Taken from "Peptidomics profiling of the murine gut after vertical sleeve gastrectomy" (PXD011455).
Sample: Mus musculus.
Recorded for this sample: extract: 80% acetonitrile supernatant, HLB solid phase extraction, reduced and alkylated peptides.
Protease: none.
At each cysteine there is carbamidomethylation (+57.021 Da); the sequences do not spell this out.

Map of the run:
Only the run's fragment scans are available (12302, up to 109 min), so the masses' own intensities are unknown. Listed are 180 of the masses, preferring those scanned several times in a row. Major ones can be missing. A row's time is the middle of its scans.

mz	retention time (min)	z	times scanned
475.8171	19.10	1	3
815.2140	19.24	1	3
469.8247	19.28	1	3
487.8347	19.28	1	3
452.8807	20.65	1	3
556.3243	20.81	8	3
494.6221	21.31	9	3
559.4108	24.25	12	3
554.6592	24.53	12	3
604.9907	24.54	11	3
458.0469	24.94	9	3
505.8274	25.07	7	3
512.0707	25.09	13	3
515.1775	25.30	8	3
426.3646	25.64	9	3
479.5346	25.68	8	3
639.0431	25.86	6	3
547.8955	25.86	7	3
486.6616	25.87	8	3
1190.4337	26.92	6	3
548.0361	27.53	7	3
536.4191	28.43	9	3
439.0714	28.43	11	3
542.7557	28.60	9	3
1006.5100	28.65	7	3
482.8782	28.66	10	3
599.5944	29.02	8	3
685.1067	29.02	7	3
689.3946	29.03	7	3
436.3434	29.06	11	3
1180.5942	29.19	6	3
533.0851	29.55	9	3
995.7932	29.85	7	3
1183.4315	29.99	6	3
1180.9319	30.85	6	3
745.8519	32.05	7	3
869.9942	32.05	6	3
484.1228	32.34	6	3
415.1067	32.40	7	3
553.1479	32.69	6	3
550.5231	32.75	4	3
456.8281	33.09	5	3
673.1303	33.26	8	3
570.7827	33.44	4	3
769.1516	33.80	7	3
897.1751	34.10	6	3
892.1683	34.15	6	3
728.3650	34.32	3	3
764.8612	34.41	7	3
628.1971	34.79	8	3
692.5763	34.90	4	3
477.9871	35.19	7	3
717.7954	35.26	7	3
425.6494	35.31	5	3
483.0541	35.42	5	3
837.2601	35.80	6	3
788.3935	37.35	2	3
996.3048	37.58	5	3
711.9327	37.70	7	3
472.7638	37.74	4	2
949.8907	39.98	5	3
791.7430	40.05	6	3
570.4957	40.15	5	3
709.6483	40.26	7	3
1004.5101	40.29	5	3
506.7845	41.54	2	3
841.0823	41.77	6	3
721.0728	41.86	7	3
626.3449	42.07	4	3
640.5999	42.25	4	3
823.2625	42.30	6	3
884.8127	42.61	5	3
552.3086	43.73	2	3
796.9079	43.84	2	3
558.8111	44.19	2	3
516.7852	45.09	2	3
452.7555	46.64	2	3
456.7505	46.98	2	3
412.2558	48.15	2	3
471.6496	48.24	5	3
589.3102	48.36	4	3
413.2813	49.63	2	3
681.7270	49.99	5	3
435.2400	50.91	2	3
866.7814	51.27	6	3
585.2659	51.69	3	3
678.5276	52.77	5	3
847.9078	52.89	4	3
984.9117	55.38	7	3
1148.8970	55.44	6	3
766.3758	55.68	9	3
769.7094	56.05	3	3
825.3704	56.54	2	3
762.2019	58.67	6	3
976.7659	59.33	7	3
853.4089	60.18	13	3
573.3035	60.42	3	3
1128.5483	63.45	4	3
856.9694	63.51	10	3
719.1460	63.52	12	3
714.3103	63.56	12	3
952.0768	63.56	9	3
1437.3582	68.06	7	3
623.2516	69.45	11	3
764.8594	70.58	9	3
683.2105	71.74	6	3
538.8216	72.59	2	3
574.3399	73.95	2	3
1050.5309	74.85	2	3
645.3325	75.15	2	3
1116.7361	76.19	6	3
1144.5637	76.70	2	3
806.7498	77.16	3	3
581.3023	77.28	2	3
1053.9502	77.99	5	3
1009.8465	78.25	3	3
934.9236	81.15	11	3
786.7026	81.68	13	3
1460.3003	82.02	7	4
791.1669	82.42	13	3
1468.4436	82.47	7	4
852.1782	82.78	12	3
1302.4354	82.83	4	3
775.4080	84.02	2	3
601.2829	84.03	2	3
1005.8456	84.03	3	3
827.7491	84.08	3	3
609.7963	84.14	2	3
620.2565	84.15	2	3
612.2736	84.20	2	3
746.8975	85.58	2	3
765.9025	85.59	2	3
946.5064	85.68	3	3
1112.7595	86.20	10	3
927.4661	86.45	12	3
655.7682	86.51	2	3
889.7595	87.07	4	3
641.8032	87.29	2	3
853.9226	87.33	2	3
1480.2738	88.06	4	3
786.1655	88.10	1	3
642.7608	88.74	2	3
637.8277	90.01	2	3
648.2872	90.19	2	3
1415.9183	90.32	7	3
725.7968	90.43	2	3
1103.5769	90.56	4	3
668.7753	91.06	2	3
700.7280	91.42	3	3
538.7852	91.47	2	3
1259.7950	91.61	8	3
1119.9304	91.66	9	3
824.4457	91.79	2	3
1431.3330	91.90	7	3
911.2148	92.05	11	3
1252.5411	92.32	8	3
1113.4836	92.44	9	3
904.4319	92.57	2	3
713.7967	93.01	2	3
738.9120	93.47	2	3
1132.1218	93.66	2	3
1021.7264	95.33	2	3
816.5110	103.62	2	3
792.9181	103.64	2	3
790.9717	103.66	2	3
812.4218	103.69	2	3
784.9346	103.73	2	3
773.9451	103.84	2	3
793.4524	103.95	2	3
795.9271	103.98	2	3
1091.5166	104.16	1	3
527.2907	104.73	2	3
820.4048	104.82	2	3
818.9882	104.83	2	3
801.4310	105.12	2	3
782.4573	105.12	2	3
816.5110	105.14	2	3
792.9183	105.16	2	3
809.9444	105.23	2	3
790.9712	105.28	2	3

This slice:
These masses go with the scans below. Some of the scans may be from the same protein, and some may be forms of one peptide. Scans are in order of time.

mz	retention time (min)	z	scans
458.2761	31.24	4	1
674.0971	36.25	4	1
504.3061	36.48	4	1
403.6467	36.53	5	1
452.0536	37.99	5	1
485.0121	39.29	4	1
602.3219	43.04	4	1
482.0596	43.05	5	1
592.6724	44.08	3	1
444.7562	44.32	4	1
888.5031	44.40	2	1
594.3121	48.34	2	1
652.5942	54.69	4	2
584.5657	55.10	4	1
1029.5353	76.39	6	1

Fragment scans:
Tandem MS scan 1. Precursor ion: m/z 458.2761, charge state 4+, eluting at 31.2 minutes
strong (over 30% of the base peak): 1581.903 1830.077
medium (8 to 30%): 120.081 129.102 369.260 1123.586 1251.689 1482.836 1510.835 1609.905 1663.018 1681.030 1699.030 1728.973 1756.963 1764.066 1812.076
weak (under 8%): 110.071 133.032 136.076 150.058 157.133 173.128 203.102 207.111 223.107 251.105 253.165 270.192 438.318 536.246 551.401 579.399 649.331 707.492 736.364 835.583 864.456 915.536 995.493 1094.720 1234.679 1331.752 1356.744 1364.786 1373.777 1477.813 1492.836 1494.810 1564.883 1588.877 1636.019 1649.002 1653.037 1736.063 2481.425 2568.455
Peak assignments: y1 (150.058) | y2 (251.105) | b2-NH3 (253.165) | b2 (270.192) | b3 (369.260) | y4 (536.246) | a5 (551.401) | b5 (579.399) | y5 (649.331) | b6 (707.492) | y6 (736.364) | b7 (835.583) | y7 (864.456) | precursor++ (915.536) | y8 (995.493) | b9 (1094.720) | y9 (1123.586) | y10 (1251.689) | y11 (1364.786) | a14 (1653.037) | b14-H2O (1663.018) | b14 (1681.030) | precursor (1830.077)
Match: IRVPLKKMKSIRETM, 99%
Source protein: Gastricsin (Pgc, Q9D7R7)

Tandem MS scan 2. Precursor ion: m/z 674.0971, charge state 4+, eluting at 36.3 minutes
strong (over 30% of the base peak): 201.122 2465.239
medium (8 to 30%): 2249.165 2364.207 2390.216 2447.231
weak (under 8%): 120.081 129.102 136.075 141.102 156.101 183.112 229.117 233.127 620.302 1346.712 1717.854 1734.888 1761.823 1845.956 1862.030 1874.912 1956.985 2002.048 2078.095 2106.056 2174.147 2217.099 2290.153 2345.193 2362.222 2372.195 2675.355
Peak assignments: Y immonium (136.075) | a2 (201.122) | b2 (229.117) | y6 (620.302) | y16 (1862.030) | y18 (2078.095) | y19-H2O (2174.147) | y20 (2249.165) | y21 (2364.207) | y22-H2O (2447.231) | y22 (2465.239)
Match: DITDGNSEHLKREHSLIKPYQGVG, 90%
Source protein: Vesicular integral-membrane protein VIP36 (Lman2, Q9DBH5)

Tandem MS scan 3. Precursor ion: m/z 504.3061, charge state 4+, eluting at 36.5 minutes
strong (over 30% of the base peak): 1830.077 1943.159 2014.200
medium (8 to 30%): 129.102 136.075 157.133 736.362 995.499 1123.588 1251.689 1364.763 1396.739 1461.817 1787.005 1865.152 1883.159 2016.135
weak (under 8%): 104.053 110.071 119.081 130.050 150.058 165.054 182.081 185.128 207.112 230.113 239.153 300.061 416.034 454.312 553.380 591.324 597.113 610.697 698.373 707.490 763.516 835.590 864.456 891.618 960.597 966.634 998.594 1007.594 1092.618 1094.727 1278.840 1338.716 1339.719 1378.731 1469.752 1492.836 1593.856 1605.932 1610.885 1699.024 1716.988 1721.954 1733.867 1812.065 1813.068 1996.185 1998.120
Relative to scan 1, this peptide measures about 184.12 Da heavier. The peaks in common include scan 1's y1, y6, y7, y8, y9, y10 and y11. Moved by the same mass: scan 1's b2 to 454.312 (b4 here), b3 to 553.380 (b5 here), b5 to 763.516 (b7 here), b6 to 891.618 (b8 here), b9 to 1278.840 (b11 here).
Peak assignments: M immonium (104.053) | y1 (150.058) | a2 (157.133) | b2 (185.128) | b4 (454.312) | b5 (553.380) | y15+++ (610.697) | y6 (736.362) | b7 (763.516) | y7 (864.456) | b8 (891.618) | y8 (995.499) | y9 (1123.588) | y10 (1251.689) | b11 (1278.840) | y11 (1364.763) | y12 (1461.817) | y14 (1716.988) | y15-H2O (1812.065) | y15-H2O M+1 (1813.068) | y15 (1830.077) | b16 (1865.152) | y16 (1943.159) | precursor (2014.200)
Match: ALIRVPLKKMKSIRETM, 99%
Source protein: Gastricsin (Pgc, Q9D7R7)

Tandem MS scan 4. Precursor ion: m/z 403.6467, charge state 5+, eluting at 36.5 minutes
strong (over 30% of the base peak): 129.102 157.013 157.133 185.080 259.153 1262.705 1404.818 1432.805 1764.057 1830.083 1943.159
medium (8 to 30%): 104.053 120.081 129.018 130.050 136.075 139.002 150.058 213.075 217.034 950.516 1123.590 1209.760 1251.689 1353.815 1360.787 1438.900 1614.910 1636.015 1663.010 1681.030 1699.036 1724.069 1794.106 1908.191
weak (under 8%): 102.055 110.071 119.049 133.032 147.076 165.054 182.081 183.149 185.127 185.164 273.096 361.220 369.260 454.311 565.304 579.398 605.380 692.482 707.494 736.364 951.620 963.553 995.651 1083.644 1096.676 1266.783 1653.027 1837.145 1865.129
Same neutral mass as scan 3, in a different charge state and at about the same time. The peaks in common include scan 3's b4, b16, y1, y6, y9, y10, y15 and y16.
Peak assignments: E immonium (102.055) | M immonium (104.053) | y1 (150.058) | a2 (157.133) | b2 (185.127) | int(IRV) (369.260) | b4 (454.311) | y6 (736.364) | y9 (1123.590) | y10 (1251.689) | y15 (1830.083) | a16 (1837.145) | b16 (1865.129) | y16 (1943.159)
Match: ALIRVPLKKMKSIRETM, 90%
Source protein: Gastricsin (Pgc, Q9D7R7)
Looks chimeric with: VFRRYVEVGRVAY [z=4] - y1 (182.081) | y5 (565.304) | b7 (950.516) | b10 (1262.705) | b12 (1432.805)

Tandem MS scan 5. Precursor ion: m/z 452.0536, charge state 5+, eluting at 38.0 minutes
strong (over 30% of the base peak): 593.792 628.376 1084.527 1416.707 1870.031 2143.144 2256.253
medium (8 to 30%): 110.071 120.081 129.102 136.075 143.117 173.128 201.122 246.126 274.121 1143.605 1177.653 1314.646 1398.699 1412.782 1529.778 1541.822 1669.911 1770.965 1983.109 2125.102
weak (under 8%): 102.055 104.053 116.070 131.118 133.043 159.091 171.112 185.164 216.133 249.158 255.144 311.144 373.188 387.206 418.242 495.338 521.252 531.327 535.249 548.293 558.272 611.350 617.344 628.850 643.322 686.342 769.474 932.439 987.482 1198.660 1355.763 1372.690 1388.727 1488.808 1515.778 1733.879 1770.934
Peak assignments: E immonium (102.055) | C(cam) immonium (133.043) | int(GI-CO) (143.117) | int(GI) (171.112) | int(VT-CO) (173.128) | int(VT) (201.122) | a2 (246.126) | b2 (274.121) | int(CIV) (373.188) | b3 (387.206) | y3 (418.242) | int(PLRK) (495.338) | y4 (531.327) | y5-NH3 (611.350) | y5 (628.376) | y11 (1355.763) | y12 (1412.782) | b13 (1529.778) | y13 (1541.822) | y14 (1669.911) | y15 (1770.965) | y16 (1870.031) | y17 (1983.109) | y18 (2143.144)
Match: ICIVTKEGIREETVPLRKD, 99%
Source protein: Proteasome subunit beta type-1 (Psmb1, O09061)

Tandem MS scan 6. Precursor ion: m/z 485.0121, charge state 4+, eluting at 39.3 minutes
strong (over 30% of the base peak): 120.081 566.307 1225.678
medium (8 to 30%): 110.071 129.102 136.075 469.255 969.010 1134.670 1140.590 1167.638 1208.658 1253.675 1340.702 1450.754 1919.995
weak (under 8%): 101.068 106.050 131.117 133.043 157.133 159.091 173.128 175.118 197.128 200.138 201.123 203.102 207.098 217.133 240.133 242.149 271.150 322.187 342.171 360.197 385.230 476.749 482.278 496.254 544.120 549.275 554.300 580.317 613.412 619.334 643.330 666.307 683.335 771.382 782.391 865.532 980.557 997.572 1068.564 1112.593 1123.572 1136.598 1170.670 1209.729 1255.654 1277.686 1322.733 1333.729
Peak assignments: H immonium (110.071) | F immonium (120.081) | W immonium (159.091) | b2 (271.150) | y5++ (342.171) | y3 (360.197) | b10-NH3++ (619.334) | b5 (643.330) | y5-NH3 (666.307) | y5 (683.335) | b6 (771.382) | precursor++ (969.010)
Match: RNPQFQKLLEWHRAN, 90%
Source protein: Glucose-6-phosphate isomerase (Gpi, P06745)

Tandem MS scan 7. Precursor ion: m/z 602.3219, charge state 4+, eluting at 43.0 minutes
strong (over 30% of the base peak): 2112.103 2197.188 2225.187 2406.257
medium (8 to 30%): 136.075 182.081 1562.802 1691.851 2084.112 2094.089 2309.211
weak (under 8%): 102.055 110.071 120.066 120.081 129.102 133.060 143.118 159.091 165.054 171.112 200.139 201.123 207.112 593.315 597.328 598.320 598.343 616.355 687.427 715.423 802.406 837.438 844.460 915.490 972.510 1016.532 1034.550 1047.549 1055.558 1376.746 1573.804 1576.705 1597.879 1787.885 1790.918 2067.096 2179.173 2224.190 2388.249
Peak assignments: E immonium (102.055) | F immonium (120.081) | Y immonium (136.075) | W immonium (159.091) | y1 (182.081) | int(SL) (201.123) | b5-H2O (598.343) | b5 (616.355) | a6 (687.427) | b6 (715.423) | b7 (844.460) | b19-H2O++ (1047.549) | y12 (1376.746) | y14 (1562.802) | b14 (1597.879) | y15 (1691.851) | y16 (1790.918) | a19 (2084.112) | b19-H2O (2094.089) | b19 (2112.103) | a20 (2197.188) | b20 (2225.187) | y20 (2309.211) | precursor (2406.257)
Match: PSRKFVEGEVVRGRWPGSSLY, 90%
Source protein: Delta(14)-sterol reductase LBR (Lbr, Q3U9G9)

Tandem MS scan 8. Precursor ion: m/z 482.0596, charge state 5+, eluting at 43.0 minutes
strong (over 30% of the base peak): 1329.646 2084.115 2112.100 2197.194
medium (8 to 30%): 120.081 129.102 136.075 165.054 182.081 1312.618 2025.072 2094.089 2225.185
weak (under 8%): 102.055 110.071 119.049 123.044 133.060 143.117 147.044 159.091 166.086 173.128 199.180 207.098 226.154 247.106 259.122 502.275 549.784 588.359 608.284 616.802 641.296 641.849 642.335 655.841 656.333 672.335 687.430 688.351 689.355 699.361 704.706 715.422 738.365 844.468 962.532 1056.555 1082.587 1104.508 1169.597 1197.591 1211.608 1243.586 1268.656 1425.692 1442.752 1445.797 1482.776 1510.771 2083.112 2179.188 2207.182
Same neutral mass as scan 7, at another charge and at about the same time. Recurring here: scan 7's b6, b7, b19, b20 and y1.
Peak assignments: E immonium (102.055) | F immonium (120.081) | Y immonium (136.075) | W immonium (159.091) | y1 (182.081) | a6 (687.430) | b19+++ (704.706) | b6 (715.422) | b7 (844.468) | b19++ (1056.555) | b18 (2025.072) | a19 (2084.115) | b19-H2O (2094.089) | b19 (2112.100) | a20 (2197.194) | b20-H2O (2207.182) | b20 (2225.185)
Match: PSRKFVEGEVVRGRWPGSSLY, 90%
Source protein: Delta(14)-sterol reductase LBR (Lbr, Q3U9G9)

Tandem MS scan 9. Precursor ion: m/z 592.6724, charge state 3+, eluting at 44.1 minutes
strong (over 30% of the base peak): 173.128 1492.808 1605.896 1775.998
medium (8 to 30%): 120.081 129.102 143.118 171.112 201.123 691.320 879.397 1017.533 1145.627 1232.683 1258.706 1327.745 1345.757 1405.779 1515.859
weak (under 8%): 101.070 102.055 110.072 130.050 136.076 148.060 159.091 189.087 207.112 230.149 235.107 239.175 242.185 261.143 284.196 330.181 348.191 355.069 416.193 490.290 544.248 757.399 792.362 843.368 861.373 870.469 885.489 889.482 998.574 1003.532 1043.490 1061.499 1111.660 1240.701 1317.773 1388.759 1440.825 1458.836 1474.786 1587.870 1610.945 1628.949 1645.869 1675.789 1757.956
Peak assignments: Q immonium (101.070) | E immonium (102.055) | F immonium (120.081) | y1-H2O (130.050) | a2 (143.118) | y1 (148.060) | b2 (171.112) | int(IS-CO) (173.128) | int(IS) (201.123) | int(SF-CO) (207.112) | int(TK) (230.149) | int(SF) (235.107) | int(IK) (242.185) | y2 (261.143) | b3 (284.196) | int(ISF-H2O) (330.181) | int(ISF) (348.191) | y4 (490.290) | y7 (889.482) | b9-NH3 (998.574) | y8 (1017.533) | y9 (1145.627) | y10-H2O (1240.701) | y10 (1258.706) | y11-NH3 (1388.759) | y11 (1405.779) | y12-H2O (1474.786) | y12 (1492.808) | b13 (1515.859) | y13-H2O (1587.870) | y13 (1605.896) | b14-H2O (1610.945) | b14 (1628.949) | precursor (1775.998)
Match: GLISFIKQQRDTKLE, 99%
Source protein: Glucose-6-phosphate isomerase (Gpi, P06745)

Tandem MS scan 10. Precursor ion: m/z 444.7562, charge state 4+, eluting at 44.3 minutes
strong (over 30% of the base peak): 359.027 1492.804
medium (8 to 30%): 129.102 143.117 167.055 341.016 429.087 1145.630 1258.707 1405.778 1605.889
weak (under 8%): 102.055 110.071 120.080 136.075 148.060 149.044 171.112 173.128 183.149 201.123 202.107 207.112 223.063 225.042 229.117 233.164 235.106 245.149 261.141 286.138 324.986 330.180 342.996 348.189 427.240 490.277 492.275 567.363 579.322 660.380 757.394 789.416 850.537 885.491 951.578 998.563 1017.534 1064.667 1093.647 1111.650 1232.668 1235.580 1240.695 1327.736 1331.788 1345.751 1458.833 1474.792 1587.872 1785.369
The same neutral mass as scan 9, at another charge and at about the same time. Shared peaks include that scan's y2, y4, y8, y9, y10, y11, y12 and y13.
Peak assignments: E immonium (102.055) | F immonium (120.080) | a2 (143.117) | y1 (148.060) | b2 (171.112) | int(IS-CO) (173.128) | int(IS) (201.123) | int(SF-CO) (207.112) | int(SF) (235.106) | y2 (261.141) | int(ISF-H2O) (330.180) | int(ISF) (348.189) | y4 (490.277) | b9-NH3 (998.563) | y8 (1017.534) | y9 (1145.630) | y10-H2O (1240.695) | y10 (1258.707) | y11 (1405.778) | y12-H2O (1474.792) | y12 (1492.804) | y13-H2O (1587.872) | y13 (1605.889)
Match: GLISFIKQQRDTKLE, 99%
Source protein: Glucose-6-phosphate isomerase (Gpi, P06745)

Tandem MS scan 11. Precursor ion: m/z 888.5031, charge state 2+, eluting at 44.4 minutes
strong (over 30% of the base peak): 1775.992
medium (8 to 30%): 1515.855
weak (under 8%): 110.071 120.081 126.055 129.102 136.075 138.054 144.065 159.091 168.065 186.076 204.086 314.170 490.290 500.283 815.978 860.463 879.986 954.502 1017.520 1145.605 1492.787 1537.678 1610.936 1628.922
Same neutral mass as scan 9, at another charge and at about the same time. The peaks in common include that scan's b13, b14, y4, y8, y9 and y12.
Peak assignments: F immonium (120.081) | y4 (490.290) | b5-H2O (500.283) | precursor-NH3++ (879.986) | y8 (1017.520) | y9 (1145.605) | y12 (1492.787) | b13 (1515.855) | b14-H2O (1610.936) | b14 (1628.922)
Match: GLISFIKQQRDTKLE, 90%
Source protein: Glucose-6-phosphate isomerase (Gpi, P06745)

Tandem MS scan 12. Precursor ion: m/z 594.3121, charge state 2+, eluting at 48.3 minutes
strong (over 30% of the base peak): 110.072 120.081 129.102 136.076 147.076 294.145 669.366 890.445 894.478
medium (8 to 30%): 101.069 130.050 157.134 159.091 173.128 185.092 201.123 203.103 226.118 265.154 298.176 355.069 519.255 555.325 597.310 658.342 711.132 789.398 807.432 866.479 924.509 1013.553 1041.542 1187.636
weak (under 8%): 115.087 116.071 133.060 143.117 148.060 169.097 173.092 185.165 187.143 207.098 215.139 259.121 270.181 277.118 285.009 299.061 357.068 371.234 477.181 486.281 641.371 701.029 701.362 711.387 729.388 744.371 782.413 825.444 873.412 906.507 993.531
Peak assignments: Q immonium (101.069) | F immonium (120.081) | y1-NH3 (130.050) | y1 (147.076) | b2 (185.092) | int(LT-CO) (187.143) | int(LT) (215.139) | int(PQ) (226.118) | a3 (270.181) | y2-NH3 (277.118) | y2 (294.145) | b3 (298.176) | y4 (519.255) | b5 (555.325) | a6 (641.371) | b6 (669.366) | y6 (789.398) | a8 (866.479) | y7-NH3 (873.412) | y7 (890.445) | b8 (894.478) | a9 (1013.553) | b9 (1041.542)
Match: (ac)-AALTRNPQFQ, 99%
Source protein: Glucose-6-phosphate isomerase (Gpi, P06745)

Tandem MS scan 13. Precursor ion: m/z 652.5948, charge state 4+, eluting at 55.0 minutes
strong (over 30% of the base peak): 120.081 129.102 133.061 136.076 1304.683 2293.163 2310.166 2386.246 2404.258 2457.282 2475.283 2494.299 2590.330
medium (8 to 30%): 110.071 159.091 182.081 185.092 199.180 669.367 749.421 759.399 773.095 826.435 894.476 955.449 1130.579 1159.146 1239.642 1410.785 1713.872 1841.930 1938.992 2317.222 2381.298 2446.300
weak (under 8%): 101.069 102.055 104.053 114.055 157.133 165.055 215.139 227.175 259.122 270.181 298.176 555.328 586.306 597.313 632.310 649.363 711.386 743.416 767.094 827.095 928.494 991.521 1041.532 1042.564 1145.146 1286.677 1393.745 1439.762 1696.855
Against scan 12, this peptide measures about 1419.74 Da heavier. The peaks in common include scan 12's b2, b3, b5, b6 and b8. Moved by the same mass: scan 12's y2 to 1713.872 (y14 here), y4 to 1938.992 (y16 here), y7 to 2310.166 (y19 here).
Peak assignments: Q immonium (101.069) | E immonium (102.055) | H immonium (110.071) | b1 (114.055) | F immonium (120.081) | y1 (133.061) | W immonium (159.091) | b2 (185.092) | int(LL-CO) (199.180) | int(LT) (215.139) | int(LL) (227.175) | a3 (270.181) | b3 (298.176) | b5 (555.328) | y6 (632.310) | b6 (669.367) | b17+++ (711.386) | b8 (894.476) | y8 (955.449) | b12-NH3 (1393.745) | b12 (1410.785) | y14-NH3 (1696.855) | y14 (1713.872) | y15 (1841.930) | y16 (1938.992) | y19-NH3 (2293.163) | y19 (2310.166) | b19 (2317.222) | b20-H2O (2386.246) | b20 (2404.258) | b21-H2O (2457.282) | b21 (2475.283) | y21 (2494.299)
Match: (ac)-AALTRNPQFQKLLEWHRANSAN, 99%
Source protein: Glucose-6-phosphate isomerase (Gpi, P06745)

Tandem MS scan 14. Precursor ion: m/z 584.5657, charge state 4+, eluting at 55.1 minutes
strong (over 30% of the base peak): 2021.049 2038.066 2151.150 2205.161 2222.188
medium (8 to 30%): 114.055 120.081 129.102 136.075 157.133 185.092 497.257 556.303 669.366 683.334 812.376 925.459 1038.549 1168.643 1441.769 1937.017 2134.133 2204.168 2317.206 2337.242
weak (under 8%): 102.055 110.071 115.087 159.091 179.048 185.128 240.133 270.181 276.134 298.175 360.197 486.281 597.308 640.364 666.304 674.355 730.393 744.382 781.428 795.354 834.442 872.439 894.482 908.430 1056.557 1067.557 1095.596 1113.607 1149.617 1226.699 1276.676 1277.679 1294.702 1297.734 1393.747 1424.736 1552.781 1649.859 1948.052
Against scan 13, this peptide measures about 272.12 Da lighter. Shared peaks include that scan's b1, b2, b3, b6 and b8. Moved by the same mass: scan 13's y6 to 360.197 (y3 here), y8 to 683.334 (y5 here), y14 to 1441.769 (y11 here), y19 to 2038.066 (y16 here), y21 to 2222.188 (y18 here).
Peak assignments: E immonium (102.055) | H immonium (110.071) | b1 (114.055) | F immonium (120.081) | int(AL-CO) (157.133) | W immonium (159.091) | b2 (185.092) | int(AL) (185.128) | a3 (270.181) | int(QF) (276.134) | b3 (298.175) | y3 (360.197) | y4 (497.257) | y13+++ (556.303) | y5-NH3 (666.304) | b6 (669.366) | y5 (683.334) | y6-NH3 (795.354) | y6 (812.376) | b8 (894.482) | y7-NH3 (908.430) | y7 (925.459) | y8 (1038.549) | y17-NH3++ (1067.557) | y9-NH3 (1149.617) | y10-H2O (1276.676) | y10-NH3 (1277.679) | y10 (1294.702) | b12-NH3 (1393.747) | y11-NH3 (1424.736) | y11 (1441.769) | y12-NH3 (1552.781) | y13-NH3 (1649.859) | y15 (1937.017) | y16-NH3 (2021.049) | y16 (2038.066) | y17-NH3 (2134.133) | y17 (2151.150) | y18-H2O (2204.168) | y18-NH3 (2205.161) | y18 (2222.188)
Match: (ac)-AALTRNPQFQKLLEWHRAN, 99%
Source protein: Glucose-6-phosphate isomerase (Gpi, P06745)

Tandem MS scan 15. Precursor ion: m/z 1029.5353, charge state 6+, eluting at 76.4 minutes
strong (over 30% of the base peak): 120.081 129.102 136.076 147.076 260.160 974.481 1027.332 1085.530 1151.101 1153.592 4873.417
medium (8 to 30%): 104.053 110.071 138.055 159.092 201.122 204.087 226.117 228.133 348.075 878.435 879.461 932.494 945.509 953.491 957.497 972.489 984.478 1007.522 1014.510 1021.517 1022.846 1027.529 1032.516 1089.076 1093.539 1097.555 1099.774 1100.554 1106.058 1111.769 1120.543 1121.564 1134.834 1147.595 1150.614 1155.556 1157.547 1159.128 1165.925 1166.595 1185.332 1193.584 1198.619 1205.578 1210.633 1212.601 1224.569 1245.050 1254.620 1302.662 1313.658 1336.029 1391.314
Peak assignments: -
Match: no reliable match

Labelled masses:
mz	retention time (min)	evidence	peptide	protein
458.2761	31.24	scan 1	IRVPLKKMKSIRETM	Pgc
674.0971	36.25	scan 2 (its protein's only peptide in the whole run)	DITDGNSEHLKREHSLIKPYQGVG	Lman2 (rests on one peptide)
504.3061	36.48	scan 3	ALIRVPLKKMKSIRETM	Pgc
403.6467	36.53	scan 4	ALIRVPLKKMKSIRETM	Pgc
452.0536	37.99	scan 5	ICIVTKEGIREETVPLRKD	Psmb1
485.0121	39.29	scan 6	RNPQFQKLLEWHRAN	Gpi
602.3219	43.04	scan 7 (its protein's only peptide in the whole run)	PSRKFVEGEVVRGRWPGSSLY	Lbr (rests on one peptide)
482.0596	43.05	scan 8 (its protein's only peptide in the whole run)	PSRKFVEGEVVRGRWPGSSLY	Lbr (rests on one peptide)
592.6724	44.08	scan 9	GLISFIKQQRDTKLE	Gpi
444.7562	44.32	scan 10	GLISFIKQQRDTKLE	Gpi
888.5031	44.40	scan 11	GLISFIKQQRDTKLE	Gpi
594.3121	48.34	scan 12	(ac)-AALTRNPQFQ	Gpi
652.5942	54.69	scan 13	(ac)-AALTRNPQFQKLLEWHRANSAN	Gpi
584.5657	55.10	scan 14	(ac)-AALTRNPQFQKLLEWHRAN	Gpi
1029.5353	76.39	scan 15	no label	-

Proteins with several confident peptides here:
- Scans 1, 3 and 4: 2 peptides of Gastricsin (Pgc, Q9D7R7). These scans cover residues 17-33 of its 392 residues.
- Scans 6, 9, 10, 11, 12, 13 and 14: 5 peptides of Glucose-6-phosphate isomerase (Gpi, P06745). These scans cover residues 2-23 and 544-558 of its 558 residues.